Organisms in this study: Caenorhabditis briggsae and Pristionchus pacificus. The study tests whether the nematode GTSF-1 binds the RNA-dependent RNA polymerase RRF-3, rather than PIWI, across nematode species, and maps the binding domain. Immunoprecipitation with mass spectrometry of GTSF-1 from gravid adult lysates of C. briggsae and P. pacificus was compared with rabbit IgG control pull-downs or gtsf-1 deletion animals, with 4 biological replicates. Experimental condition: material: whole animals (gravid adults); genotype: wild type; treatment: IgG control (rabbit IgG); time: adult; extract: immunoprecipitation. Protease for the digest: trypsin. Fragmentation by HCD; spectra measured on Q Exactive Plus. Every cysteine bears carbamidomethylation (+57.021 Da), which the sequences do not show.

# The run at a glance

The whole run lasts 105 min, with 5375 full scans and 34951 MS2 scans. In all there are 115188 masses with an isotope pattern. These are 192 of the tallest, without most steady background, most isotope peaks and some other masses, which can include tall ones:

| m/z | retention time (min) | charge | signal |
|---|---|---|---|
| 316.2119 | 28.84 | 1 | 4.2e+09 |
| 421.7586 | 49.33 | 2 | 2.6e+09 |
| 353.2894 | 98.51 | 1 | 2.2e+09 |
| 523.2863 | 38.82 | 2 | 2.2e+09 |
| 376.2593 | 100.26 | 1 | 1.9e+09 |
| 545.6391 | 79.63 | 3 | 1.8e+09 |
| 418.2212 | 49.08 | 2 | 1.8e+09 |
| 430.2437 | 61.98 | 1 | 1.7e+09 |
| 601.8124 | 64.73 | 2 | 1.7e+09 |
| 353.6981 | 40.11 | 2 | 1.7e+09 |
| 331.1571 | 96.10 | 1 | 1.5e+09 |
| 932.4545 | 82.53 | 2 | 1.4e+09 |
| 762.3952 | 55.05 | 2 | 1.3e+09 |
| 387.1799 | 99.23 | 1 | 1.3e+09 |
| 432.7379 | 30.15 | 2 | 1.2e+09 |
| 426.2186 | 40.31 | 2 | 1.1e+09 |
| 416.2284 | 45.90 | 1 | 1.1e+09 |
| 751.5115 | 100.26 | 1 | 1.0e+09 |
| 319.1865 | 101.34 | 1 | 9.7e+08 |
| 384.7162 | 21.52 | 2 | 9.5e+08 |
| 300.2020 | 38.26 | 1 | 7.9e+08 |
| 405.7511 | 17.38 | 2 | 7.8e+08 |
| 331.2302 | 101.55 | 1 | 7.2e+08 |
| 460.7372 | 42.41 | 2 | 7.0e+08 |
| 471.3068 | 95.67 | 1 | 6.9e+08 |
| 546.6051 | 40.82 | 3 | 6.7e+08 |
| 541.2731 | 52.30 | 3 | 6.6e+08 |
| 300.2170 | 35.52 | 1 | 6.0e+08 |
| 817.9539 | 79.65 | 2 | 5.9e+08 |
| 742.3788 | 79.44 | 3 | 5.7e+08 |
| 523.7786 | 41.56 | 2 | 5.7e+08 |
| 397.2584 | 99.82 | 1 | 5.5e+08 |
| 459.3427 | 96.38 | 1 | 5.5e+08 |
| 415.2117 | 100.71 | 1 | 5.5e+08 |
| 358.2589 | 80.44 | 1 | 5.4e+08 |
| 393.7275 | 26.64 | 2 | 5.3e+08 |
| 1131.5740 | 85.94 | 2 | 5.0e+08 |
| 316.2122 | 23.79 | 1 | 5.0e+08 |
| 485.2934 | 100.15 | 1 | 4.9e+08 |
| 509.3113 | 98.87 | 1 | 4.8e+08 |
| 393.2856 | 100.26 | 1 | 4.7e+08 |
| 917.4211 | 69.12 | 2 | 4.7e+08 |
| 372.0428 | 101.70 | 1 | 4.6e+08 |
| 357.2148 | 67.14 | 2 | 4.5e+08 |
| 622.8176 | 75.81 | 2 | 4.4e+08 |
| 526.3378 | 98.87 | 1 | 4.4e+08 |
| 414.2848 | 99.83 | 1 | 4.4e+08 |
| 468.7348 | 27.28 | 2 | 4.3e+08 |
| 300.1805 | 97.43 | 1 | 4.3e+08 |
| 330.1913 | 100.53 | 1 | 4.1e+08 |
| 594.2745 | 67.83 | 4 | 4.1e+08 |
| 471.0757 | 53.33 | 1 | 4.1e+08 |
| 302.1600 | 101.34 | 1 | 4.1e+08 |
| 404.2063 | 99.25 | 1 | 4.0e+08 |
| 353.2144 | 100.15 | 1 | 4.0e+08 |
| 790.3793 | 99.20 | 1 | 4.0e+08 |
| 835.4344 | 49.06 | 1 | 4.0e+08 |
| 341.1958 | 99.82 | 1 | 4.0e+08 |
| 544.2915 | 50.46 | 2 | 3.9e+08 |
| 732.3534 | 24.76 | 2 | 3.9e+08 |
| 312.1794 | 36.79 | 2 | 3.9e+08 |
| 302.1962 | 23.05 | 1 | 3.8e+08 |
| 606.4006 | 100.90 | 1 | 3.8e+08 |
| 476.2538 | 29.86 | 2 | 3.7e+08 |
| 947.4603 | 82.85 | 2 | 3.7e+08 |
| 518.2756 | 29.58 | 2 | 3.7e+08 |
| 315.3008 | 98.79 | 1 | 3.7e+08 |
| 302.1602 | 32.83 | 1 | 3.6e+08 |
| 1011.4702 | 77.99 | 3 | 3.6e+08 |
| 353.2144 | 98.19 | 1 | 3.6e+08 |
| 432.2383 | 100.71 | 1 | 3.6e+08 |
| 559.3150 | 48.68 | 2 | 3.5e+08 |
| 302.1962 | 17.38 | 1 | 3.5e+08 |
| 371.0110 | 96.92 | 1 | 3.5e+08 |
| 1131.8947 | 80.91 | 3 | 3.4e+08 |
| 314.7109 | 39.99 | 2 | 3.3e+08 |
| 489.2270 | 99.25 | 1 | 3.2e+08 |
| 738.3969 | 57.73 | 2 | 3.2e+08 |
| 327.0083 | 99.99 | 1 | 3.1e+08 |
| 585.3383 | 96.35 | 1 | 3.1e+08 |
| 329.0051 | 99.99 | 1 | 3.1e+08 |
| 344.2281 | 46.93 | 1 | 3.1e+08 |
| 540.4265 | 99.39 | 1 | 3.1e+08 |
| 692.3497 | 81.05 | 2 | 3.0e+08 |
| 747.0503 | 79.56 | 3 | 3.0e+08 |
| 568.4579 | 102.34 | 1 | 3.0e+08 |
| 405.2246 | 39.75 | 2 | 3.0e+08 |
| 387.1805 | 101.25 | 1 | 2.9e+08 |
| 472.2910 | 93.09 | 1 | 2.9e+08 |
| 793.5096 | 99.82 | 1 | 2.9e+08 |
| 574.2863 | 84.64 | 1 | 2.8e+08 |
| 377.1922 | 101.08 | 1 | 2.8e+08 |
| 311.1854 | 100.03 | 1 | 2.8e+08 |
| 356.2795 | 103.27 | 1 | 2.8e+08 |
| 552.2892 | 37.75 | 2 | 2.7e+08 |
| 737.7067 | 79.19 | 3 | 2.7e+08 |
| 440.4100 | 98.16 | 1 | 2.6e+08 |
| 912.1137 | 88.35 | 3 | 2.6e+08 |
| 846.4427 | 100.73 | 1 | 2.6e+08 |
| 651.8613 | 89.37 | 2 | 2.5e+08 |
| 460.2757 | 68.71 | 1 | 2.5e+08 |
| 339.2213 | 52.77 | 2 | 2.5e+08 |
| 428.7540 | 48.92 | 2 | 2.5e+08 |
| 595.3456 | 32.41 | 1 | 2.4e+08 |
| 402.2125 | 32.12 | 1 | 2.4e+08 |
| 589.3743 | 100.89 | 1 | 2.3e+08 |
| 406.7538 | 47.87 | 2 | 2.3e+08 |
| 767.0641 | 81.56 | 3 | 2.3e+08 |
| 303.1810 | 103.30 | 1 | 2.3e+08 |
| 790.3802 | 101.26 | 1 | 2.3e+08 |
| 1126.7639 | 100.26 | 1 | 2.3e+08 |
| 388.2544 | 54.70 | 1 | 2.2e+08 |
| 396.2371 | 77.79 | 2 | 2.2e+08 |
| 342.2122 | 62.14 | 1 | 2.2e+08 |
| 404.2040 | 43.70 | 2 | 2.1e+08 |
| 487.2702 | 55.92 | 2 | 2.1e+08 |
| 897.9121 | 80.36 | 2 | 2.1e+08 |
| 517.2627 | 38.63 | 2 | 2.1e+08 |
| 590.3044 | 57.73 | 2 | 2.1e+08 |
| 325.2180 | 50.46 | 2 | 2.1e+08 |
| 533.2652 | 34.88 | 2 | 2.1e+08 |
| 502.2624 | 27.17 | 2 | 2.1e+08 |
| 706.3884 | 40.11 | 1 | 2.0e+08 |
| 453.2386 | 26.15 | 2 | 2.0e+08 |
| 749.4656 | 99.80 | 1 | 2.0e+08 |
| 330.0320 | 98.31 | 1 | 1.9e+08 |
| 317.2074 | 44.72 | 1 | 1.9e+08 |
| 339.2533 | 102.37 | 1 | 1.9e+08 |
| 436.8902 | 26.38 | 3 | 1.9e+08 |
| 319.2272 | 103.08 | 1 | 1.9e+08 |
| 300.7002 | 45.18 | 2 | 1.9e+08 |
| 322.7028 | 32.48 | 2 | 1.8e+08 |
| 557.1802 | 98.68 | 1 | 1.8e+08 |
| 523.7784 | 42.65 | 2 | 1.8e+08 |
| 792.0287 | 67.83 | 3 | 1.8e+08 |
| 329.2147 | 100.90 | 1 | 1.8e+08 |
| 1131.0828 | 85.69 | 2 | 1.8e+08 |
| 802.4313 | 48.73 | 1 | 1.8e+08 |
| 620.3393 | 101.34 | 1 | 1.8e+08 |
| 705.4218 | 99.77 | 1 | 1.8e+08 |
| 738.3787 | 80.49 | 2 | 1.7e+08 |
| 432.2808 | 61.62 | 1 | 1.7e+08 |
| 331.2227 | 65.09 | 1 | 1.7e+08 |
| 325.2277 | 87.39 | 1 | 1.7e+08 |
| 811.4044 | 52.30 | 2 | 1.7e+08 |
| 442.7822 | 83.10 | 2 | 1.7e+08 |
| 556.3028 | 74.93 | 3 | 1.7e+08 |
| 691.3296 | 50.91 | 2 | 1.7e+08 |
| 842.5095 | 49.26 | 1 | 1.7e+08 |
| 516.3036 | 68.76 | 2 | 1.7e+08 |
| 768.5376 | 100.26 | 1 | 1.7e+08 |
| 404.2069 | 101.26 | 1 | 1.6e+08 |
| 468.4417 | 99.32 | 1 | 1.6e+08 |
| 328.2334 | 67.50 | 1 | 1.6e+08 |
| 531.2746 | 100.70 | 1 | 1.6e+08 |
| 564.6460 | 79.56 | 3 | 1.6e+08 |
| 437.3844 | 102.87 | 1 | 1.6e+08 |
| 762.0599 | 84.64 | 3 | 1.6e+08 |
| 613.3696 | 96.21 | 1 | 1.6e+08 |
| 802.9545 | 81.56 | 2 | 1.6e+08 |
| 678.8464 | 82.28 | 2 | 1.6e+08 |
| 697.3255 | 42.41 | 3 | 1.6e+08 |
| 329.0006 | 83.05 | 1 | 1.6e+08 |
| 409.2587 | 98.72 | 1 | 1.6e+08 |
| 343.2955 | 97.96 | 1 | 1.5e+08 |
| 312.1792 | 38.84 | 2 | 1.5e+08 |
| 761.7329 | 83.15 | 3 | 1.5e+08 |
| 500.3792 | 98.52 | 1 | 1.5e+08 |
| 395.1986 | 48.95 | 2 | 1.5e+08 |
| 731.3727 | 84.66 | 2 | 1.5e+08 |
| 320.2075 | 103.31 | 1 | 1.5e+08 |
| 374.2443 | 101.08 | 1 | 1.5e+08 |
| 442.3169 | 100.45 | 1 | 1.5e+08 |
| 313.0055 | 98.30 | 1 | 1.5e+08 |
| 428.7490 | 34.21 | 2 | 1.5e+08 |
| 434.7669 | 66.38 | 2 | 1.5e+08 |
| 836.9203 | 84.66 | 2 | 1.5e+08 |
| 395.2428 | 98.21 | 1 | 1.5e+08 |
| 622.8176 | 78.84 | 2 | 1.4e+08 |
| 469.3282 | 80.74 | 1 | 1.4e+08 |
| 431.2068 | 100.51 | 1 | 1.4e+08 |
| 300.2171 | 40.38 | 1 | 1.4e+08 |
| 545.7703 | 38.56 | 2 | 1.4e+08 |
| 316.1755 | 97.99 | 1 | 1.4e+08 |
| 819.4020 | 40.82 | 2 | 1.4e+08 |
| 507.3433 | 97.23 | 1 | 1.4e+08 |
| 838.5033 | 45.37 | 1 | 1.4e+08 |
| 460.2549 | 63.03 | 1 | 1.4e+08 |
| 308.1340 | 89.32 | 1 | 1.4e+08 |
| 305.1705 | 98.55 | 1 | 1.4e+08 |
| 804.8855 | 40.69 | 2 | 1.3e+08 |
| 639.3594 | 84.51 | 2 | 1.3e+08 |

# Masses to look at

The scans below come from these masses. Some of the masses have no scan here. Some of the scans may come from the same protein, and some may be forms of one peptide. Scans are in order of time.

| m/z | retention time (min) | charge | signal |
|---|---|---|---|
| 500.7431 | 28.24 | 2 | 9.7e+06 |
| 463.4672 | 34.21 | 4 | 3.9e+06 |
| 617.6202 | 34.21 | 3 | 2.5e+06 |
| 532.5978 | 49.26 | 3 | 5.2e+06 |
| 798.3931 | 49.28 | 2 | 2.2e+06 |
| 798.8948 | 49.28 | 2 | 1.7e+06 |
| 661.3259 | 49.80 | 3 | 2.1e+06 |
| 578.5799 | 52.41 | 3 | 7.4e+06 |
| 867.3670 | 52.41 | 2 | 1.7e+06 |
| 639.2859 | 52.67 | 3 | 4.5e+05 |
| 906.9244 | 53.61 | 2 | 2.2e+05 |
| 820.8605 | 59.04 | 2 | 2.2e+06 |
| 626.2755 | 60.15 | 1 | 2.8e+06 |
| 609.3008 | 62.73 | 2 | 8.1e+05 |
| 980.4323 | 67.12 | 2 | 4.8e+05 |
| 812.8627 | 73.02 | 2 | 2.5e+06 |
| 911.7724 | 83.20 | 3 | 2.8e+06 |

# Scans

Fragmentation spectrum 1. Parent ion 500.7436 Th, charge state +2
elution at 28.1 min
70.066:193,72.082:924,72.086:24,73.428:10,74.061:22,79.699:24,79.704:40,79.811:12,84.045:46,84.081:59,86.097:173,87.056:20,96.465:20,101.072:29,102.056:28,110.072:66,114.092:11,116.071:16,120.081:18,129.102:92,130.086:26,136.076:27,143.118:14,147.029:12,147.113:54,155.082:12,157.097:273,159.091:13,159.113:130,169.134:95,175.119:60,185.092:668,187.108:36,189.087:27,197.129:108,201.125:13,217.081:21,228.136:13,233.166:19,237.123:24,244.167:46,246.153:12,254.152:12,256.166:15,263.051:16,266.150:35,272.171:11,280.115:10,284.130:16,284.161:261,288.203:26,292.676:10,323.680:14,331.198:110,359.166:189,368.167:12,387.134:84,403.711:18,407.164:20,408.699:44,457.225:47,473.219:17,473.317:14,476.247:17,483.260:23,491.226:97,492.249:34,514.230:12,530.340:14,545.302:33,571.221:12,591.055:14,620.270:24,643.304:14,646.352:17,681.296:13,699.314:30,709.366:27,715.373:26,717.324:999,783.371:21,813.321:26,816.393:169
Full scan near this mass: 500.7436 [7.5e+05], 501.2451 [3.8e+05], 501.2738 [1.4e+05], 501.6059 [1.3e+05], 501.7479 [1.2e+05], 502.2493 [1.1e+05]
Assignment: SPVPECPSK
Match confidence: 99%
Source protein: Vit-6 (WBGene00278499, A0A2A6BXK3, Pristionchus pacificus)
Peak labels: 70.066 (imm(P)) | 72.082 (imm(V)) | 84.045 (imm(E-H2O)) | 84.081 (imm(K-NH3)) | 102.056 (imm(E)) | 129.102 (y1-H2O) | 130.086 (y1-NH3) | 147.113 (y1) | 157.097 (a2) | 169.134 (internal PV-CO) | 185.092 (b2) | 197.129 (internal PV) | 256.166 (a3) | 266.150 (b3-H2O) | 284.161 (b3) | 331.198 (y3) | 359.166 (y6++) | 387.134 (internal PEC) | 408.699 (y7++) | 457.225 (y8++) | 473.219 (y4-H2O) | 491.226 (y4) | 492.249 (b5-H2O) | 571.221 (internal PECPS) | 620.270 (y5) | 699.314 (y6-H2O) | 717.324 (y6) | 816.393 (y7)

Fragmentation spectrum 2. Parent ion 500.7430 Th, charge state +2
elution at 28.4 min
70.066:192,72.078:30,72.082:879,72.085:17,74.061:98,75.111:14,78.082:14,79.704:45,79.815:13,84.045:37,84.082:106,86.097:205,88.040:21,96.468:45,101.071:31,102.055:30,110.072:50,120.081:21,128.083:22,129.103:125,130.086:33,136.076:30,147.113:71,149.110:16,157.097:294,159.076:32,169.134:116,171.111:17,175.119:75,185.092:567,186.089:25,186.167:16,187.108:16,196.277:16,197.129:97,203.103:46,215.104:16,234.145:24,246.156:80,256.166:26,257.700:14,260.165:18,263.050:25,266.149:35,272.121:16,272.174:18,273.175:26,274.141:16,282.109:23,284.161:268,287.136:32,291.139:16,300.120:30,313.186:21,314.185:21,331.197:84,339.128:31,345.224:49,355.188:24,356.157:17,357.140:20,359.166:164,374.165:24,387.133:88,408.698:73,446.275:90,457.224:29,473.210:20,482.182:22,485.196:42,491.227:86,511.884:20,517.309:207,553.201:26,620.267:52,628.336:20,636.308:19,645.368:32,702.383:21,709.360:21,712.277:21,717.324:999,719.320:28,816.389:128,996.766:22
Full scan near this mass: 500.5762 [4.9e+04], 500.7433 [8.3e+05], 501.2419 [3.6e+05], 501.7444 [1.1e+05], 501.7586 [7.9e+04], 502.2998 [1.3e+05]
Same precursor as scan 1 and at about the same time. The peaks in common include that scan's y3, y4, y5, y6, y6++, y7, y7++ and y8++.
Assignment: SPVPECPSK
Match confidence: 99%
Source protein: Vit-6 (WBGene00278499, A0A2A6BXK3, Pristionchus pacificus)
Peak labels: 70.066 (imm(P)) | 72.082 (imm(V)) | 84.045 (imm(E-H2O)) | 84.082 (imm(K-NH3)) | 102.055 (imm(E)) | 129.103 (y1-H2O) | 130.086 (y1-NH3) | 147.113 (y1) | 157.097 (a2) | 169.134 (internal PV-CO) | 185.092 (b2) | 197.129 (internal PV) | 234.145 (y2) | 256.166 (a3) | 266.149 (b3-H2O) | 284.161 (b3) | 313.186 (y3-H2O) | 331.197 (y3) | 359.166 (y6++) | 387.133 (internal PEC) | 408.698 (y7++) | 457.224 (y8++) | 473.210 (y4-H2O) | 491.227 (y4) | 620.267 (y5) | 717.324 (y6) | 816.389 (y7)

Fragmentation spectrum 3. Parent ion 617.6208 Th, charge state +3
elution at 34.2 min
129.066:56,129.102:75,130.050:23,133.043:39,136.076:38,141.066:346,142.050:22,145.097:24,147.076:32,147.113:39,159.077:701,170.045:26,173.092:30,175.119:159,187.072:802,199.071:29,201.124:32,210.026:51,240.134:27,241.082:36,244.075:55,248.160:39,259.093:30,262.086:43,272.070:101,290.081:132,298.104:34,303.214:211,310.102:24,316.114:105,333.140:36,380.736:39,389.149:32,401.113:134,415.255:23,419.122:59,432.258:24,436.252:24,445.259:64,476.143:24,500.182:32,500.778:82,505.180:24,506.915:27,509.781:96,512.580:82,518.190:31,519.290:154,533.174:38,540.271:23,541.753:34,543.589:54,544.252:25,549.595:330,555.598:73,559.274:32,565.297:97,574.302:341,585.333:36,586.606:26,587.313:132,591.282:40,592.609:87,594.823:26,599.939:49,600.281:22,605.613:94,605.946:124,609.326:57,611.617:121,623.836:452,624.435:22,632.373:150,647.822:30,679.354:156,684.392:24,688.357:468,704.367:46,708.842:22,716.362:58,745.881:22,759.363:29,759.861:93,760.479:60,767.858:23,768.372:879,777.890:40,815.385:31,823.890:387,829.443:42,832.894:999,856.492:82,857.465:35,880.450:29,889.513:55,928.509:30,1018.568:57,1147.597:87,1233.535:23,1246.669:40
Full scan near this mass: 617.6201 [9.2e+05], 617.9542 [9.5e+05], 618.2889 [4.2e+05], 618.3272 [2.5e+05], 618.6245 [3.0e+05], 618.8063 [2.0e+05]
Assignment: GEECEVEEEKLSEKR
Match confidence: 99%
Source protein: Vit-6 (WBGene00278499, A0A2A6BXK3, Pristionchus pacificus)
Peak labels: 133.043 (imm(C(cam))) | 159.077 (a2) | 175.119 (y1) | 187.072 (b2) | 201.124 (internal LS) | 241.082 (internal EE-H2O) | 259.093 (internal EE) | 262.086 (internal EC-CO) | 272.070 (internal EC-H2O) | 290.081 (internal EC) | 298.104 (b3-H2O) | 303.214 (y2) | 316.114 (b3) | 380.736 (y6++) | 389.149 (internal CEV) | 401.113 (internal EEC-H2O) | 419.122 (internal EEC) | 432.258 (y3) | 436.252 (y7-H2O++) | 445.259 (y7++) | 476.143 (b4) | 500.778 (y8-H2O++) | 509.781 (y8++) | 512.580 (y12+++) | 518.190 (internal ECEV) | 519.290 (y4) | 555.598 (y13+++) | 565.297 (y9-H2O++) | 574.302 (y9++) | 611.617 (precursor-H2O+++) | 623.836 (y10++) | 632.373 (y5) | 679.354 (y11-H2O++) | 688.357 (y11++) | 759.363 (y12-H2O++) | 759.861 (y12-NH3++) | 768.372 (y12++) | 823.890 (y13-H2O++) | 832.894 (y13++) | 889.513 (y7) | 1147.597 (y9) | 1246.669 (y10)

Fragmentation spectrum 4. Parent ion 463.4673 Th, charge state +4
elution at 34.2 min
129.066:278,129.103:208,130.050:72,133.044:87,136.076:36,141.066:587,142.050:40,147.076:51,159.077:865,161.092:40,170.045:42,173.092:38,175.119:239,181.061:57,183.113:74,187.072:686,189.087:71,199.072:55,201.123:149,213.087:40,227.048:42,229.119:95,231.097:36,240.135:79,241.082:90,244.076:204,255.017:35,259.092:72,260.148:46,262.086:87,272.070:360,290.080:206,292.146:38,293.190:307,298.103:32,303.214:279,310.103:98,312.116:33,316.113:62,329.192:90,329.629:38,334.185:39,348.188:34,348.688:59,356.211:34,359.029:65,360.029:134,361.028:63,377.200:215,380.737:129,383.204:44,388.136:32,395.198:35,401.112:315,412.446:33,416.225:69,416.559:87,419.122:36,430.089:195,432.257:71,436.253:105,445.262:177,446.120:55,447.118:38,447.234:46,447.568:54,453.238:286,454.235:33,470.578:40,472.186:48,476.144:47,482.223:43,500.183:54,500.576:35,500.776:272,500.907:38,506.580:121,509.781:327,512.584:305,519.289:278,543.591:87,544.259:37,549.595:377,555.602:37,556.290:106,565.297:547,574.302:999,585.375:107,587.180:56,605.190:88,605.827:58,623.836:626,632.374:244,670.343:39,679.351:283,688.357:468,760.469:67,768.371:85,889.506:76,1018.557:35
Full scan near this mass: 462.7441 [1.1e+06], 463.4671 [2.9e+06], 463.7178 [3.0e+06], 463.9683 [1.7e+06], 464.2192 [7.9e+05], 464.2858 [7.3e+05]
The same neutral mass as scan 3, in a different charge state and at about the same time. Recurring here: scan 3's y7++, y8++, y9++, y10++, y11++, y12++, y12+++ and y13+++.
Assignment: GEECEVEEEKLSEKR
Match confidence: 99%
Source protein: Vit-6 (WBGene00278499, A0A2A6BXK3, Pristionchus pacificus)
Peak labels: 133.044 (imm(C(cam))) | 159.077 (a2) | 175.119 (y1) | 183.113 (internal LS-H2O) | 187.072 (b2) | 201.123 (internal LS) | 229.119 (internal EV) | 231.097 (internal EE-CO) | 241.082 (internal EE-H2O) | 259.092 (internal EE) | 260.148 (y4++) | 262.086 (internal EC-CO) | 272.070 (internal EC-H2O) | 290.080 (internal EC) | 298.103 (b3-H2O) | 303.214 (y2) | 316.113 (b3) | 380.737 (y6++) | 383.204 (y9+++) | 388.136 (internal EEE) | 401.112 (internal EEC-H2O) | 416.225 (y10+++) | 416.559 (y10+++ M+1) | 419.122 (internal EEC) | 432.257 (y3) | 436.253 (y7-H2O++) | 445.262 (y7++) | 476.144 (b4) | 500.776 (y8-H2O++) | 509.781 (y8++) | 512.584 (y12+++) | 519.289 (y4) | 555.602 (y13+++) | 565.297 (y9-H2O++) | 574.302 (y9++) | 587.180 (b5-H2O) | 605.190 (b5) | 623.836 (y10++) | 632.374 (y5) | 679.351 (y11-H2O++) | 688.357 (y11++) | 760.469 (y6) | 768.371 (y12++) | 889.506 (y7) | 1018.557 (y8)

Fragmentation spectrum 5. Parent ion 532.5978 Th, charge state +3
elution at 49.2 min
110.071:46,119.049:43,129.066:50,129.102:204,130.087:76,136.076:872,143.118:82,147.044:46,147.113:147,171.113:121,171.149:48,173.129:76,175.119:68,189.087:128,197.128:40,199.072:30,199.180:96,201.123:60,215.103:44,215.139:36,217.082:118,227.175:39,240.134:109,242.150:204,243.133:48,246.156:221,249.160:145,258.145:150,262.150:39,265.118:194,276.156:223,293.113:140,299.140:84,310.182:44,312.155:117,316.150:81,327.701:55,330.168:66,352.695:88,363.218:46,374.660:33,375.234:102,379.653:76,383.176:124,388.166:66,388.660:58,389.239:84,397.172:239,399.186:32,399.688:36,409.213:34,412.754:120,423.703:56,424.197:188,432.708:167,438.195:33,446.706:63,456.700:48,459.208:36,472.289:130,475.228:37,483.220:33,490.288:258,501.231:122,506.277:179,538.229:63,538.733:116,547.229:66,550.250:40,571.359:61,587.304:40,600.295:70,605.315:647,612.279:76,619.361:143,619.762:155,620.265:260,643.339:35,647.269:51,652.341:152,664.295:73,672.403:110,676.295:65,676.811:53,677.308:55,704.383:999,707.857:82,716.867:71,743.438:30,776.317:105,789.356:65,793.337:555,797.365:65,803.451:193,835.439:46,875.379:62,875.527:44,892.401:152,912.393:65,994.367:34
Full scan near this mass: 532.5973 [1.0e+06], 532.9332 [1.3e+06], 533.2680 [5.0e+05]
Assignment: YEKENEVVDTIEK
Match confidence: 99%
Source protein: Vit-6 (WBGene00278499, A0A2A6BXK3, Pristionchus pacificus)
Peak labels: 129.102 (y1-H2O) | 130.087 (y1-NH3) | 136.076 (imm(Y)) | 147.113 (y1) | 189.087 (internal DT-CO) | 197.128 (internal TI-H2O) | 199.072 (internal DT-H2O) | 215.103 (internal VD) | 215.139 (internal TI) | 217.082 (internal DT) | 243.133 (internal IE) | 258.145 (y2-H2O) | 265.118 (a2) | 276.156 (y2) | 293.113 (b2) | 312.155 (internal DTI-H2O) | 316.150 (internal VDT) | 330.168 (internal DTI) | 352.695 (y6++) | 388.166 (b6-H2O++) | 388.660 (b6-NH3++) | 389.239 (y3) | 397.172 (b6++) | 438.195 (b7-NH3++) | 446.706 (b7++) | 459.208 (internal DTIE) | 490.288 (y4) | 501.231 (internal EKEN) | 550.250 (b4) | 587.304 (y5-H2O) | 605.315 (y5) | 643.339 (y11-H2O++) | 647.269 (b5-NH3) | 652.341 (y11++) | 664.295 (b5) | 704.383 (y6) | 707.857 (y12-H2O++) | 716.867 (y12++) | 776.317 (b6-NH3) | 793.337 (b6) | 803.451 (y7) | 875.379 (b7-NH3) | 892.401 (b7)

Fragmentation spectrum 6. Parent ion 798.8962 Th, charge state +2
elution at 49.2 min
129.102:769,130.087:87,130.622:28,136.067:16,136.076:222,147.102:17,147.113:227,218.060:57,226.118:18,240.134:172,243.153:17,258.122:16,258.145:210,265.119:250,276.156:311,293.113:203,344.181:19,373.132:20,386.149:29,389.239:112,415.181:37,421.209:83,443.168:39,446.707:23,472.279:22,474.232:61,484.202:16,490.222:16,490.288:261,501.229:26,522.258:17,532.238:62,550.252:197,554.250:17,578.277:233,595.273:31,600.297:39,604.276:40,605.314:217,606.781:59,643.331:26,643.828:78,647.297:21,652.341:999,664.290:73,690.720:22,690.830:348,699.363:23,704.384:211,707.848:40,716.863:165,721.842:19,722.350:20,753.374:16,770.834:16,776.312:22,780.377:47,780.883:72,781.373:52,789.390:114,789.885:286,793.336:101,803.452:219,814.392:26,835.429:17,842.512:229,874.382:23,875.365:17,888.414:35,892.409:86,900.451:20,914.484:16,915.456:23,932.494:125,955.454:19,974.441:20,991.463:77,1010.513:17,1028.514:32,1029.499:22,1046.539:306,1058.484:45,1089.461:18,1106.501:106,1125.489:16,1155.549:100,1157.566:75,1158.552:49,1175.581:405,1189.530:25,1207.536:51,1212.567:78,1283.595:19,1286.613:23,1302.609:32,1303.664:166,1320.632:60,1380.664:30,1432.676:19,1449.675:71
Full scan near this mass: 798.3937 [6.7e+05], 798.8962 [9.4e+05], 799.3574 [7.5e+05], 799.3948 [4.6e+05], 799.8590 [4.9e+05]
Assignment: YEKENEVVDTIEK picked at isotope +1
Match confidence: 99%
Source protein: Vit-6 (WBGene00278499, A0A2A6BXK3, Pristionchus pacificus)
Peak labels: 129.102 (y1-H2O) | 130.087 (y1-NH3) | 136.076 (imm(Y)) | 147.113 (y1) | 258.145 (y2-H2O) | 265.119 (a2) | 276.156 (y2) | 293.113 (b2) | 344.181 (y6-NH3++) | 389.239 (y3) | 421.209 (b3) | 446.707 (b7++) | 472.279 (y4-H2O) | 490.288 (y4) | 501.229 (internal EKEN) | 522.258 (a4) | 532.238 (b4-H2O) | 550.252 (b4) | 595.273 (b10-H2O++) | 604.276 (b10++) | 605.314 (y5) | 643.331 (y11-H2O++) | 643.828 (y11-NH3++) | 652.341 (y11++) | 664.290 (b5) | 704.384 (y6) | 716.863 (y12++) | 776.312 (b6-NH3) | 789.390 (precursor-H2O++) | 789.885 (precursor-NH3++) | 793.336 (b6) | 803.452 (y7) | 892.409 (b7) | 914.484 (y8-H2O) | 932.494 (y8) | 974.441 (b8-NH3) | 1046.539 (y9) | 1106.501 (b9) | 1157.566 (y10-H2O) | 1158.552 (y10-NH3) | 1175.581 (y10) | 1189.530 (b10-H2O) | 1303.664 (y11) | 1320.632 (b11) | 1449.675 (b12)

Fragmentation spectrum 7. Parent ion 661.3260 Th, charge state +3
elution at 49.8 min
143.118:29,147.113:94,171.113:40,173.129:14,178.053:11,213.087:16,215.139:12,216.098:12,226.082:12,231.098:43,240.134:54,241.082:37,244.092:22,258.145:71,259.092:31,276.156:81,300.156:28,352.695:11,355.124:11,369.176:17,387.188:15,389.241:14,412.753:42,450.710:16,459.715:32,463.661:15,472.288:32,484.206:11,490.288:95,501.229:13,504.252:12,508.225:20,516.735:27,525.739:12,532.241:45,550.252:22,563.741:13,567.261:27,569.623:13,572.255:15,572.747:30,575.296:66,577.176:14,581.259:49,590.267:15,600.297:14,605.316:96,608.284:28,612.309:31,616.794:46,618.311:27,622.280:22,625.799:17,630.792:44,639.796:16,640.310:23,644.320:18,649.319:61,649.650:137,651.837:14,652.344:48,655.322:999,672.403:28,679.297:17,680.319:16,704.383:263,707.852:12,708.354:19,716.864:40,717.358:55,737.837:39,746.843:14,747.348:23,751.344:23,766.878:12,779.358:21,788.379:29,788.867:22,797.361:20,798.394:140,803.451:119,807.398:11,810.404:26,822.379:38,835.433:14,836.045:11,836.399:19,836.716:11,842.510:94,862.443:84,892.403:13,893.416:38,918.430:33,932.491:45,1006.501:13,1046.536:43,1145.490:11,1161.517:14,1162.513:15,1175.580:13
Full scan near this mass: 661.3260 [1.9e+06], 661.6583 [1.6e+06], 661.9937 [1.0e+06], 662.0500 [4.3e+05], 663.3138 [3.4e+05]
Relative to scan 5, this peptide measures about 386.18 Da heavier. Recurring here: scan 5's y3, y4, y5, y6, y6++, y7, y11++ and y12++. Shifted by that mass, divided by the ion's charge: scan 5's b2 to 679.297 (b5 here), b6++ to 590.267 (b9++ here), b7++ to 639.796 (b10++ here).
Assignment: EEKYEKENEVVDTIEK
Match confidence: 99%
Source protein: Vit-6 (WBGene00278499, A0A2A6BXK3, Pristionchus pacificus)
Peak labels: 147.113 (y1) | 215.139 (internal TI) | 216.098 (internal EN-CO) | 226.082 (internal EN-H2O) | 231.098 (a2) | 241.082 (b2-H2O) | 244.092 (internal EN) | 258.145 (y2-H2O) | 259.092 (b2) | 276.156 (y2) | 352.695 (y6++) | 369.176 (b3-H2O) | 387.188 (b3) | 389.241 (y3) | 459.715 (b7-H2O++) | 490.288 (y4) | 501.229 (internal EKEN) | 516.735 (b8-H2O++) | 525.739 (b8++) | 532.241 (b4-H2O) | 550.252 (b4) | 575.296 (y14+++) | 581.259 (b9-H2O++) | 590.267 (b9++) | 605.316 (y5) | 618.311 (y15+++) | 630.792 (b10-H2O++) | 639.796 (b10++) | 652.344 (y11++) | 655.322 (precursor-H2O+++) | 679.297 (b5) | 680.319 (b11-H2O++) | 704.383 (y6) | 707.852 (y12-H2O++) | 708.354 (y12-NH3++) | 716.864 (y12++) | 737.837 (b12-H2O++) | 746.843 (b12++) | 747.348 (b12++ M+1) | 797.361 (b13++) | 798.394 (y13++) | 803.451 (y7) | 807.398 (b6) | 862.443 (y14++) | 918.430 (b15++) | 932.491 (y8) | 1046.536 (y9) | 1161.517 (b9-H2O) | 1162.513 (b9-H2O M+1) | 1175.580 (y10)

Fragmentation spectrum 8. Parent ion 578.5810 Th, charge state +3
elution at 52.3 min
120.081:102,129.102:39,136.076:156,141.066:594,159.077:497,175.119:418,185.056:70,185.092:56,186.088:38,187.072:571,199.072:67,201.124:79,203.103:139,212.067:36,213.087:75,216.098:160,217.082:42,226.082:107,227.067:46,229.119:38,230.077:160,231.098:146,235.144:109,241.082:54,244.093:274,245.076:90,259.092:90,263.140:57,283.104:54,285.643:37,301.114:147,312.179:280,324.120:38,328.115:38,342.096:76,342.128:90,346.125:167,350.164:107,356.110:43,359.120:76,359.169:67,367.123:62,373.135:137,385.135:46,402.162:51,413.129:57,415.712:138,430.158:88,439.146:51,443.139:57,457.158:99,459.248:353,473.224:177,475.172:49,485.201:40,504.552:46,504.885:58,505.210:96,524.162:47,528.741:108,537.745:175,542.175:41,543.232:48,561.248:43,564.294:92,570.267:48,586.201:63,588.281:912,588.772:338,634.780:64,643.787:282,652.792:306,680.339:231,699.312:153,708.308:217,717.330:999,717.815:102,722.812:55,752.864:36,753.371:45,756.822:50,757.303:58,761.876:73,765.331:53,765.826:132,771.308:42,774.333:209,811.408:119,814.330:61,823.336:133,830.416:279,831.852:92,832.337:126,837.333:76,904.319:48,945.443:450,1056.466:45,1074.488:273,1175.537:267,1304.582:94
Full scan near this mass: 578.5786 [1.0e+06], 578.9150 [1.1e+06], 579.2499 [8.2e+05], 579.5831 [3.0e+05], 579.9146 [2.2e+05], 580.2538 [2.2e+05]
Assignment: ADNEETEDIEEFHR
Match confidence: 99%
Source protein: Vit-6 (WBGene00278499, A0A2A6BXK3, Pristionchus pacificus)
Peak labels: 120.081 (imm(F)) | 159.077 (a2) | 175.119 (y1) | 187.072 (b2) | 201.124 (internal DI-CO) | 203.103 (internal ET-CO) | 213.087 (internal ET-H2O) | 216.098 (internal NE-CO) | 217.082 (internal ED-CO) | 226.082 (internal NE-H2O) | 227.067 (internal ED-H2O) | 229.119 (internal DI) | 230.077 (internal DN) | 231.098 (internal ET) | 241.082 (internal EE-H2O) | 244.093 (internal NE) | 245.076 (internal ED) | 259.092 (internal EE) | 283.104 (b3-H2O) | 285.643 (y4-H2O++) | 301.114 (b3) | 312.179 (y2) | 328.115 (internal TED-H2O) | 346.125 (internal TED) | 350.164 (y5-H2O++) | 359.120 (internal DNE) | 359.169 (y5++) | 373.135 (internal NEE) | 402.162 (a4) | 413.129 (b4-NH3) | 415.712 (y6++) | 430.158 (b4) | 459.248 (y3) | 473.224 (y7++) | 528.741 (y8-H2O++) | 537.745 (y8++) | 542.175 (b5-NH3) | 643.787 (y10-H2O++) | 652.792 (y10++) | 708.308 (y11-H2O++) | 717.330 (y5) | 765.331 (y12-H2O++) | 765.826 (y12-NH3++) | 771.308 (b13-H2O++) | 774.333 (y12++) | 823.336 (y13-NH3++) | 830.416 (y6) | 831.852 (y13++) | 904.319 (b8) | 945.443 (y7) | 1056.466 (y8-H2O) | 1074.488 (y8) | 1175.537 (y9) | 1304.582 (y10)

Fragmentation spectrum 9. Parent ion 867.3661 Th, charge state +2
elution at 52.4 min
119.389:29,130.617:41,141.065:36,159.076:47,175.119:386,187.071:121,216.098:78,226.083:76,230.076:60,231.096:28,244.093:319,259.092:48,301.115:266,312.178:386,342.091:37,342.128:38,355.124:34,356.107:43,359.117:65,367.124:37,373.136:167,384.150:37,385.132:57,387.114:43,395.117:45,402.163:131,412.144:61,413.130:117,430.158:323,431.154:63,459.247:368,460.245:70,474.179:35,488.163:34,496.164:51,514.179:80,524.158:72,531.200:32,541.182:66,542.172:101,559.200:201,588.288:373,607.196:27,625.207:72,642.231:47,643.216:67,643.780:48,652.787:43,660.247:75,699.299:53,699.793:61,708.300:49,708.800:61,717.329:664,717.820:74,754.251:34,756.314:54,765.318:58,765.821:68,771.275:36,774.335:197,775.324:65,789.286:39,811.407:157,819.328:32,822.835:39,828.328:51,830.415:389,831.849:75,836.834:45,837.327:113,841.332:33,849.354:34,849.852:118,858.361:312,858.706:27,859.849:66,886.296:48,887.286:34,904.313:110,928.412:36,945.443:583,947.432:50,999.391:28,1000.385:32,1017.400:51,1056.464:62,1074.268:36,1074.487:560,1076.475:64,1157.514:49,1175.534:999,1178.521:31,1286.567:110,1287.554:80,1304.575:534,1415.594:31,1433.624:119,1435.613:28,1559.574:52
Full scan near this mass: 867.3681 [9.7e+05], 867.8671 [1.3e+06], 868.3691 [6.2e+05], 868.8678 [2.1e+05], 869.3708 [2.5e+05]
The same neutral mass as scan 8, in a different charge state and at about the same time. Shared peaks include that scan's y6, y7, y8, y9, y10, y10++, y12++ and y13++.
Assignment: ADNEETEDIEEFHR
Match confidence: 99%
Source protein: Vit-6 (WBGene00278499, A0A2A6BXK3, Pristionchus pacificus)
Peak labels: 159.076 (a2) | 175.119 (y1) | 187.071 (b2) | 216.098 (internal NE-CO) | 226.083 (internal NE-H2O) | 230.076 (internal DN) | 231.096 (internal ET) | 244.093 (internal NE) | 259.092 (internal EE) | 301.115 (b3) | 312.178 (y2) | 355.124 (internal NEE-H2O) | 359.117 (internal DNE) | 373.136 (internal NEE) | 402.163 (a4) | 412.144 (b4-H2O) | 413.130 (b4-NH3) | 430.158 (b4) | 459.247 (y3) | 488.163 (internal DNEE) | 542.172 (b5-NH3) | 559.200 (b5) | 588.288 (y4) | 642.231 (b6-H2O) | 643.216 (b6-NH3) | 643.780 (y10-H2O++) | 652.787 (y10++) | 660.247 (b6) | 708.800 (y11-NH3++) | 717.329 (y5) | 765.821 (y12-NH3++) | 771.275 (b7-H2O) | 774.335 (y12++) | 789.286 (b7) | 822.835 (y13-H2O++) | 830.415 (y6) | 831.849 (y13++) | 858.361 (precursor-H2O++) | 887.286 (b8-NH3) | 904.313 (b8) | 928.412 (y7-NH3) | 945.443 (y7) | 999.391 (b9-H2O) | 1000.385 (b9-H2O M+1) | 1017.400 (b9) | 1074.487 (y8) | 1157.514 (y9-H2O) | 1175.534 (y9) | 1286.567 (y10-H2O) | 1287.554 (y10-NH3) | 1304.575 (y10) | 1433.624 (y11)

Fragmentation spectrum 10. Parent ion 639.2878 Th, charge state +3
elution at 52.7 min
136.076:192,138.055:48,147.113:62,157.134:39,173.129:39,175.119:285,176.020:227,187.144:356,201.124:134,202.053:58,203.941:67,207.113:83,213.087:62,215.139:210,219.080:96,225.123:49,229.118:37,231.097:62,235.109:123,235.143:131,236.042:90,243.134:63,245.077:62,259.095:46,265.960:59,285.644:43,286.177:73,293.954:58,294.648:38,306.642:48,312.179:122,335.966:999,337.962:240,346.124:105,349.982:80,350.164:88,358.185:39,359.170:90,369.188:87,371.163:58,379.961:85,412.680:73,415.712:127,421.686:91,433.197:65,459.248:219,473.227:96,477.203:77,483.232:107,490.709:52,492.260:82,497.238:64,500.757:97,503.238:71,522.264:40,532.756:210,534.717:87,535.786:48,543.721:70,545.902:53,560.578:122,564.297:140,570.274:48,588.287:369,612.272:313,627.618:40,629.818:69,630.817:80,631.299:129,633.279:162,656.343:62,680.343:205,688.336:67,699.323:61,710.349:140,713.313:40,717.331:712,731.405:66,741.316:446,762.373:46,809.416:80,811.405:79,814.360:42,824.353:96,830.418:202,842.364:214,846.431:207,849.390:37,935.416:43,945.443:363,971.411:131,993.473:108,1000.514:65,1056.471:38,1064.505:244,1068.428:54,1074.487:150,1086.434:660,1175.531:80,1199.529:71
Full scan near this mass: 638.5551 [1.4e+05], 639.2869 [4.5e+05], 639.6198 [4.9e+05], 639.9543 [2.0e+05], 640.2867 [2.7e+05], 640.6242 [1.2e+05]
Against scan 8, this peptide measures about 182.12 Da heavier. Recurring here: that scan's y5, y5++, y6, y6++, y7, y7++, y8 and y9. Moved by the same mass: that scan's b2 to 369.188 (b3 here), b3 to 483.232 (b4 here), b4 to 612.272 (b5 here), b8 to 1086.434 (b9 here).
Assignment: [Delta:H(2)C(2)]-RADNEETEDIEEFHR
Match confidence: 60%
Source protein: Vit-6 (WBGene00278499, A0A2A6BXK3, Pristionchus pacificus), if the peptide is right
Peak labels: 175.119 (y1) | 201.124 (internal DI-CO) | 213.087 (internal ET-H2O) | 215.139 (internal IE-CO) | 225.123 (internal IE-H2O) | 229.118 (internal DI) | 231.097 (internal ET) | 243.134 (internal IE) | 245.077 (internal ED) | 259.095 (internal EE) | 285.644 (y4-H2O++) | 294.648 (y4++) | 306.642 (b5++) | 312.179 (y2) | 346.124 (internal TED) | 350.164 (y5-H2O++) | 359.170 (y5++) | 369.188 (b3) | 371.163 (b6++) | 412.680 (b7-H2O++) | 415.712 (y6++) | 421.686 (b7++) | 459.248 (y3) | 473.227 (y7++) | 477.203 (b8-H2O++) | 483.232 (b4) | 534.717 (b9-H2O++) | 543.721 (b9++) | 570.274 (y4-H2O) | 588.287 (y4) | 612.272 (b5) | 633.279 (precursor-H2O+++) | 699.323 (y5-H2O) | 717.331 (y5) | 741.316 (b6) | 824.353 (b7-H2O) | 830.418 (y6) | 842.364 (b7) | 945.443 (y7) | 971.411 (b8) | 1056.471 (y8-H2O) | 1068.428 (b9-H2O) | 1074.487 (y8) | 1086.434 (b9) | 1175.531 (y9) | 1199.529 (b10)

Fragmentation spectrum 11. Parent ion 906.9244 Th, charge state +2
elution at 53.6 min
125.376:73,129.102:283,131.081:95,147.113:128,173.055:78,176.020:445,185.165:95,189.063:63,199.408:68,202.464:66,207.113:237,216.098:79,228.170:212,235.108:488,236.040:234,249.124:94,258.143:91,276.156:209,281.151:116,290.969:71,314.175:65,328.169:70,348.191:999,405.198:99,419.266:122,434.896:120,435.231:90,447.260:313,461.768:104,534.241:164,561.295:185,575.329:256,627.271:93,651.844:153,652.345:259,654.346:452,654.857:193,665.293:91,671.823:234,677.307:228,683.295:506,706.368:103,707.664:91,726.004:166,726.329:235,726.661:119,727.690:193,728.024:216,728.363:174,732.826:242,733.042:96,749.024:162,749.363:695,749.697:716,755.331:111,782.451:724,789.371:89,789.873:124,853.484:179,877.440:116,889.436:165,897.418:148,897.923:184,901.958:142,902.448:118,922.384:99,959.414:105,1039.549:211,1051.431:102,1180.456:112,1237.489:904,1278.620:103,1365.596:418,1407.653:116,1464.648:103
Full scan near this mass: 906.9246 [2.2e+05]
Assignment: SFLVKGEECEVEEEK picked at isotope +1
Match confidence: 99%
Source protein: Vit-6 (WBGene00278499, A0A2A6BXK3, Pristionchus pacificus)
Peak labels: 129.102 (y1-H2O) | 147.113 (y1) | 207.113 (a2) | 235.108 (b2) | 258.143 (y2-H2O) | 276.156 (y2) | 348.191 (b3) | 405.198 (y3) | 419.266 (a4) | 447.260 (b4) | 534.241 (y4) | 683.295 (y11++) | 732.826 (y12++) | 789.371 (y13++) | 789.873 (y13++ M+1) | 897.418 (precursor-H2O++) | 897.923 (precursor-H2O++ M+1) | 922.384 (y7) | 1051.431 (y8) | 1180.456 (y9) | 1237.489 (y10) | 1365.596 (y11) | 1407.653 (b12) | 1464.648 (y12)

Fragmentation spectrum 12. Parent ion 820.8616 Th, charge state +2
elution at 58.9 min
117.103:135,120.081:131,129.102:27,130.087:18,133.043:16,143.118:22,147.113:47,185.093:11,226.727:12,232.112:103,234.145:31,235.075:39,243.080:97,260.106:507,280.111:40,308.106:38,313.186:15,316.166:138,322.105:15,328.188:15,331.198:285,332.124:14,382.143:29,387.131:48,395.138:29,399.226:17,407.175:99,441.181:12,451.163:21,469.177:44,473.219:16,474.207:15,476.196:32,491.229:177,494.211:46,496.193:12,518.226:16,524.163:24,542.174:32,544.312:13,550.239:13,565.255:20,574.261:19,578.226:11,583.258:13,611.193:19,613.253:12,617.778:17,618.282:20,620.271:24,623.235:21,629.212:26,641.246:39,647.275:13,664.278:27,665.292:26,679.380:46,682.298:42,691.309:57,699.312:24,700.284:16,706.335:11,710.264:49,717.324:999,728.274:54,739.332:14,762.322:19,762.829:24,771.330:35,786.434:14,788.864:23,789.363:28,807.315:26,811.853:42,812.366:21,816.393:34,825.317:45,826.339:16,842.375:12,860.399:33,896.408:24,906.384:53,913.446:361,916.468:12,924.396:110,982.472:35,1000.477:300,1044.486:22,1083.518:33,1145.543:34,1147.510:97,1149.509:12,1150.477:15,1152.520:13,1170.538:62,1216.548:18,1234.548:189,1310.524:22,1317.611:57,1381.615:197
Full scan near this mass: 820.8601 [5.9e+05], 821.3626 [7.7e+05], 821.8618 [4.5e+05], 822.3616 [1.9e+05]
Relative to scan 1, the neutral mass is about 640.24 Da heavier. The peaks in common include scan 1's y1, y3, y4, y5, y6 and y7. Shifted by that mass: scan 1's b3 to 924.396 (b8 here).
Assignment: VCFSM[Oxidation]SPVPECPSK
Match confidence: 99%
Source protein: Vit-6 (WBGene00278499, A0A2A6BXK3, Pristionchus pacificus)
Peak labels: 120.081 (imm(F)) | 129.102 (y1-H2O) | 130.087 (y1-NH3) | 133.043 (imm(C(cam))) | 147.113 (y1) | 185.093 (internal SP) | 232.112 (a2) | 234.145 (y2) | 235.075 (internal SM[Oxidation]) | 260.106 (b2) | 280.111 (internal CF-CO) | 308.106 (internal CF) | 313.186 (y3-H2O) | 322.105 (internal SM[Oxidation]S) | 331.198 (y3) | 382.143 (internal FSM[Oxidation]) | 387.131 (internal PEC) | 395.138 (internal CFS) | 407.175 (b3) | 469.177 (internal FSM[Oxidation]S) | 473.219 (y4-H2O) | 474.207 (y4-NH3) | 476.196 (b4-H2O) | 491.229 (y4) | 494.211 (b4) | 542.174 (internal CFSM[Oxidation]) | 565.255 (y10-H2O++) | 574.261 (y10++) | 583.258 (internal PVPEC) | 617.778 (y11++) | 618.282 (y11++ M+1) | 620.271 (y5) | 623.235 (b5-H2O) | 641.246 (b5) | 664.278 (b6-CH4SO) | 691.309 (y12++) | 699.312 (y6-H2O) | 700.284 (a6) | 710.264 (b6-H2O) | 717.324 (y6) | 728.274 (b6) | 762.322 (y13-H2O++) | 762.829 (y13-H2O++ M+1) | 771.330 (y13++) | 788.864 (precursor-CH4SO++) | 789.363 (precursor-CH4SO++ M+1) | 807.315 (b7-H2O) | 811.853 (precursor-H2O++) | 816.393 (y7) | 860.399 (b8-CH4SO) | 906.384 (b8-H2O) | 913.446 (y8) | 924.396 (b8) | 982.472 (y9-H2O) | 1000.477 (y9) | 1083.518 (y10-CH4SO) | 1147.510 (y10) | 1234.548 (y11) | 1310.524 (b11) | 1317.611 (y12-CH4SO) | 1381.615 (y12)

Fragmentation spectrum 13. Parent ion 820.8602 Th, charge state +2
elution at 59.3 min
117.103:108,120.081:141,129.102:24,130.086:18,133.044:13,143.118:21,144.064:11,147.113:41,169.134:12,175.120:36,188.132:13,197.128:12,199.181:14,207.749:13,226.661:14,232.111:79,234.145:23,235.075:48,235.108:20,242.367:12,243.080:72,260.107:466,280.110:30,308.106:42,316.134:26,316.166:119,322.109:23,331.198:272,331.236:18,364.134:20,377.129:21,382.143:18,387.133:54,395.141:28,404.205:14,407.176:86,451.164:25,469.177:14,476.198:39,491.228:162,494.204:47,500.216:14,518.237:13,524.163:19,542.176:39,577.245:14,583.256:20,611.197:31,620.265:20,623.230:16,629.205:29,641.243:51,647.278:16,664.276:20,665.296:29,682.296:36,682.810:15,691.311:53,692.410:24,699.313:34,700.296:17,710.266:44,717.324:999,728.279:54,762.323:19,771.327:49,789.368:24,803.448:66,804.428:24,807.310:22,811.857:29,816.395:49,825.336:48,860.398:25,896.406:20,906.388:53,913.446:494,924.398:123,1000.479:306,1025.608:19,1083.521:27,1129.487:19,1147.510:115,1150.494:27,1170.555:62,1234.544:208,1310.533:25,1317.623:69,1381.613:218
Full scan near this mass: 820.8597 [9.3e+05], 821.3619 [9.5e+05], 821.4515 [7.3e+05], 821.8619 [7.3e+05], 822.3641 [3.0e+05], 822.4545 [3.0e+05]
The same precursor as scan 12 and at about the same time. Recurring here: scan 12's y7, y8, y9, y10, y11, y12, y12++ and y13++.
Assignment: VCFSM[Oxidation]SPVPECPSK
Match confidence: 99%
Source protein: Vit-6 (WBGene00278499, A0A2A6BXK3, Pristionchus pacificus)
Peak labels: 120.081 (imm(F)) | 129.102 (y1-H2O) | 130.086 (y1-NH3) | 133.044 (imm(C(cam))) | 147.113 (y1) | 169.134 (internal PV-CO) | 197.128 (internal PV) | 232.111 (a2) | 234.145 (y2) | 235.075 (internal SM[Oxidation]) | 235.108 (internal FS) | 260.107 (b2) | 280.110 (internal CF-CO) | 308.106 (internal CF) | 322.109 (internal SM[Oxidation]S) | 331.198 (y3) | 364.134 (internal FSM[Oxidation]-H2O) | 377.129 (internal CFS-H2O) | 382.143 (internal FSM[Oxidation]) | 387.133 (internal PEC) | 395.141 (internal CFS) | 407.176 (b3) | 469.177 (internal FSM[Oxidation]S) | 476.198 (b4-H2O) | 491.228 (y4) | 494.204 (b4) | 542.176 (internal CFSM[Oxidation]) | 577.245 (b5-CH4SO) | 583.256 (internal PVPEC) | 623.230 (b5-H2O) | 641.243 (b5) | 664.276 (b6-CH4SO) | 691.311 (y12++) | 699.313 (y6-H2O) | 700.296 (y6-NH3) | 710.266 (b6-H2O) | 717.324 (y6) | 728.279 (b6) | 762.323 (y13-H2O++) | 771.327 (y13++) | 807.310 (b7-H2O) | 811.857 (precursor-H2O++) | 816.395 (y7) | 825.336 (b7) | 860.398 (b8-CH4SO) | 896.406 (a8) | 906.388 (b8-H2O) | 913.446 (y8) | 924.398 (b8) | 1000.479 (y9) | 1083.521 (y10-CH4SO) | 1147.510 (y10) | 1150.494 (b10) | 1170.555 (y11-CH4SO) | 1234.544 (y11) | 1310.533 (b11) | 1317.623 (y12-CH4SO) | 1381.613 (y12)

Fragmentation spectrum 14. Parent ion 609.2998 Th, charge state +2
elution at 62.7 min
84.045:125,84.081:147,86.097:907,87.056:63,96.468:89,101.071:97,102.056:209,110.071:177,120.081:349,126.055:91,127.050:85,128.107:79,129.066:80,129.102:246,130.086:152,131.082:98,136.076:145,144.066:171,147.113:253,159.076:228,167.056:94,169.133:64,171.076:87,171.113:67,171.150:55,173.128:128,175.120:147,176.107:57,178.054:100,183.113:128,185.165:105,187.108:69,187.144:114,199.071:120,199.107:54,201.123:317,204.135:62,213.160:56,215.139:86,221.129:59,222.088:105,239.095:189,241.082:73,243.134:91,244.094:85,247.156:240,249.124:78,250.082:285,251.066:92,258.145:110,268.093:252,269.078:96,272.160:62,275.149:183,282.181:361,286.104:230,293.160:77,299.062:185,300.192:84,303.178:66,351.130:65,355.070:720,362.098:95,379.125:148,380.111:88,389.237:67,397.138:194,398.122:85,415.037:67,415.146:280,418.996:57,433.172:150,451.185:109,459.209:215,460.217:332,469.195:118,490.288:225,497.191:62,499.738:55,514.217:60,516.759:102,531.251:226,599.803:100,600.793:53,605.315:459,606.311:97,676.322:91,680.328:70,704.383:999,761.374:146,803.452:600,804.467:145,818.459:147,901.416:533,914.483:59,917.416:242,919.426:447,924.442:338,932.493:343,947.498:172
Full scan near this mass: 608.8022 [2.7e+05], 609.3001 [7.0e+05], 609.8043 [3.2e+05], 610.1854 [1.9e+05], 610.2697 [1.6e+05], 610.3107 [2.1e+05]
Against scan 5, the neutral mass is about 378.19 Da lighter. Shared peaks include scan 5's y1, y3, y4, y5, y6 and y7. Shifted by that mass: scan 5's b5 to 286.104 (b2 here), b6 to 415.146 (b3 here), b7 to 514.217 (b4 here).
Assignment: [Acetyl]-ENEVVDTIEK
Match confidence: 60%
Source protein: Vit-6 (WBGene00278499, A0A2A6BXK3, Pristionchus pacificus), if the peptide is right
Peak labels: 84.045 (imm(E-H2O)) | 84.081 (imm(K-NH3)) | 86.097 (imm(L/I)) | 87.056 (imm(N)) | 102.056 (imm(E)) | 129.102 (y1-H2O) | 130.086 (y1-NH3) | 144.066 (a1) | 147.113 (y1) | 258.145 (y2-H2O) | 268.093 (b2-H2O) | 269.078 (b2-NH3) | 286.104 (b2) | 389.237 (y3) | 397.138 (b3-H2O) | 398.122 (b3-NH3) | 415.146 (b3) | 459.209 (internal DTIE) | 490.288 (y4) | 497.191 (b4-NH3) | 514.217 (b4) | 605.315 (y5) | 704.383 (y6) | 803.452 (y7) | 914.483 (y8-H2O) | 932.493 (y8)

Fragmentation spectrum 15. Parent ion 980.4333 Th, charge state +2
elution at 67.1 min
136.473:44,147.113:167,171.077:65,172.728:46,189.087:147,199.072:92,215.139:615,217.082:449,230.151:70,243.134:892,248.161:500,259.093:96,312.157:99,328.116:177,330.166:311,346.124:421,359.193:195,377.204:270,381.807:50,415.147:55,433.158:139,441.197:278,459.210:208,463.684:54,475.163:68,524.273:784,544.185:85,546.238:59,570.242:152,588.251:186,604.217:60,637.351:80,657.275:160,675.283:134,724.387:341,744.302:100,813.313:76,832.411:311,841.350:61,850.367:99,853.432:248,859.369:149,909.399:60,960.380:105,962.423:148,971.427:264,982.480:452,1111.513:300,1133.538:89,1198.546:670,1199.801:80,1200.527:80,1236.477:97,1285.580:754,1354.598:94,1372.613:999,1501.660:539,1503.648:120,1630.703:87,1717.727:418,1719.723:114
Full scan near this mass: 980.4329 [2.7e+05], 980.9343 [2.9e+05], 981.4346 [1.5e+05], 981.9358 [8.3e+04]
Assignment: LESEESSSEEESIFETK
Match confidence: 99%
Source protein: Vit-6 (WBGene00278499, A0A2A6BXK3, Pristionchus pacificus)
Peak labels: 147.113 (y1) | 189.087 (internal ES-CO) | 199.072 (internal ES-H2O) | 215.139 (a2) | 217.082 (internal ES) | 230.151 (y2-H2O) | 243.134 (b2) | 248.161 (y2) | 259.093 (internal EE) | 312.157 (b3-H2O) | 328.116 (internal ESE-H2O) | 330.166 (b3) | 346.124 (internal ESE) | 359.193 (y3-H2O) | 377.204 (y3) | 433.158 (internal SEES) | 441.197 (b4-H2O) | 459.210 (b4) | 524.273 (y4) | 570.242 (b5-H2O) | 588.251 (b5) | 637.351 (y5) | 657.275 (b6-H2O) | 675.283 (b6) | 724.387 (y6) | 744.302 (b7-H2O) | 850.367 (y15-H2O++) | 853.432 (y7) | 859.369 (y15++) | 960.380 (b9-H2O) | 971.427 (precursor-H2O++) | 982.480 (y8) | 1111.513 (y9) | 1198.546 (y10) | 1236.477 (b11) | 1285.580 (y11) | 1354.598 (y12-H2O) | 1372.613 (y12) | 1501.660 (y13) | 1630.703 (y14) | 1717.727 (y15)

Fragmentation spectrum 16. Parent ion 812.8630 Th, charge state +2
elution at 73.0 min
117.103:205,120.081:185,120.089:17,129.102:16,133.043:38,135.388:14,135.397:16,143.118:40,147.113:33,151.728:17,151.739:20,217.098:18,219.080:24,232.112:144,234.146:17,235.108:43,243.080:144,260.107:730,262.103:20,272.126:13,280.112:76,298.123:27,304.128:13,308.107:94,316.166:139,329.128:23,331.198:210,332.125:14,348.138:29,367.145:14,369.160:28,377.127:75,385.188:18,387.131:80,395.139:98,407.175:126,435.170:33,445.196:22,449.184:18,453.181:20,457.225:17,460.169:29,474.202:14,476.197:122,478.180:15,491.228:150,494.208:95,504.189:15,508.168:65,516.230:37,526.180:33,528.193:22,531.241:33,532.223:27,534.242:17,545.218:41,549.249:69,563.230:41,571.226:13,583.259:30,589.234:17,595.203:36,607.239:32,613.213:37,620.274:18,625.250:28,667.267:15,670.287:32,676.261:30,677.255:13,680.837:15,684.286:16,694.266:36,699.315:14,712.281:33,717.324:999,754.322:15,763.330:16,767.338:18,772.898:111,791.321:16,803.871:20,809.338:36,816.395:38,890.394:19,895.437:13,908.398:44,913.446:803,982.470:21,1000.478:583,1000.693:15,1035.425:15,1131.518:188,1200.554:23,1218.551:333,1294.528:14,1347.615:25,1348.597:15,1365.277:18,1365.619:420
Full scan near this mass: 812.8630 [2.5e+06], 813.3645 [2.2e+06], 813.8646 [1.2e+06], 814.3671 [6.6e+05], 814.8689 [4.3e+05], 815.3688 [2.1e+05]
Against scan 13, this peptide measures about 15.99 Da lighter. The peaks in common include scan 13's y1, y2, y3, y4, y6, y7, y8 and y9. Shifted by that mass: scan 13's b5 to 625.250, b6 to 712.281, b7 to 809.338, b8 to 908.398, b11 to 1294.528.
Assignment: VCFSMSPVPECPSK
Match confidence: 99%
Source protein: Vit-6 (WBGene00278499, A0A2A6BXK3, Pristionchus pacificus)
Peak labels: 120.081 (imm(F)) | 129.102 (y1-H2O) | 133.043 (imm(C(cam))) | 147.113 (y1) | 217.098 (internal FS-H2O) | 219.080 (internal SM) | 232.112 (a2) | 234.146 (y2) | 235.108 (internal FS) | 260.107 (b2) | 280.112 (internal CF-CO) | 308.107 (internal CF) | 331.198 (y3) | 377.127 (internal CFS-H2O) | 387.131 (internal PEC) | 395.139 (internal CFS) | 407.175 (b3) | 453.181 (internal FSMS) | 457.225 (y8++) | 474.202 (y4-NH3) | 476.197 (b4-H2O) | 491.228 (y4) | 494.208 (b4) | 526.180 (internal CFSM) | 583.259 (internal PVPEC) | 607.239 (b5-H2O) | 620.274 (y5) | 625.250 (b5) | 684.286 (a6) | 694.266 (b6-H2O) | 699.315 (y6-H2O) | 712.281 (b6) | 717.324 (y6) | 754.322 (y13-H2O++) | 763.330 (y13++) | 791.321 (b7-H2O) | 809.338 (b7) | 816.395 (y7) | 890.394 (b8-H2O) | 895.437 (y8-H2O) | 908.398 (b8) | 913.446 (y8) | 982.470 (y9-H2O) | 1000.478 (y9) | 1131.518 (y10) | 1218.551 (y11) | 1294.528 (b11) | 1347.615 (y12-H2O) | 1348.597 (y12-NH3) | 1365.619 (y12)

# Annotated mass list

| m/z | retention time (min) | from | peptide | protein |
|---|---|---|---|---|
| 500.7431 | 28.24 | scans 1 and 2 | SPVPECPSK | Vit-6 (A0A2A6BXK3) |
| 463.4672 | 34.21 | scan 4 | GEECEVEEEKLSEKR | Vit-6 (A0A2A6BXK3) |
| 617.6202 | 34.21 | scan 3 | GEECEVEEEKLSEKR | Vit-6 (A0A2A6BXK3) |
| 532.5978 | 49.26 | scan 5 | YEKENEVVDTIEK | Vit-6 (A0A2A6BXK3) |
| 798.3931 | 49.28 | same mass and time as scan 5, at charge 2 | YEKENEVVDTIEK | Vit-6 (A0A2A6BXK3) |
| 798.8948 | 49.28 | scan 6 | YEKENEVVDTIEK picked at isotope +1 | Vit-6 (A0A2A6BXK3) |
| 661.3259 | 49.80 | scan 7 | EEKYEKENEVVDTIEK | Vit-6 (A0A2A6BXK3) |
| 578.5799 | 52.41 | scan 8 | ADNEETEDIEEFHR | Vit-6 (A0A2A6BXK3) |
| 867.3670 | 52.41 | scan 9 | ADNEETEDIEEFHR | Vit-6 (A0A2A6BXK3) |
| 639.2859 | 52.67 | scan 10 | [Delta:H(2)C(2)]-RADNEETEDIEEFHR (uncertain) | Vit-6 (A0A2A6BXK3), if the peptide is right |
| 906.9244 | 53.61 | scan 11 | SFLVKGEECEVEEEK picked at isotope +1 | Vit-6 (A0A2A6BXK3) |
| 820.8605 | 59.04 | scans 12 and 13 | VCFSM[Oxidation]SPVPECPSK | Vit-6 (A0A2A6BXK3) |
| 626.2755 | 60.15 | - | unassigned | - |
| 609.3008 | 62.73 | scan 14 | [Acetyl]-ENEVVDTIEK (uncertain) | Vit-6 (A0A2A6BXK3), if the peptide is right |
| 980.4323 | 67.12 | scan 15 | LESEESSSEEESIFETK | Vit-6 (A0A2A6BXK3) |
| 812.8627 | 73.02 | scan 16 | VCFSMSPVPECPSK | Vit-6 (A0A2A6BXK3) |
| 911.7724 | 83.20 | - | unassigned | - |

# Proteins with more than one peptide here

- Scans 1, 2, 3, 4, 5, 6, 7, 8, 9, 11, 12, 13, 15 and 16: 8 peptides of Vit-6 (WBGene00278499, A0A2A6BXK3, Pristionchus pacificus). These scans cover residues 1555-1588, 1592-1608, 1623-1638 and 1648-1661 of its 1720 residues. Scans 10 and 14 may belong here too.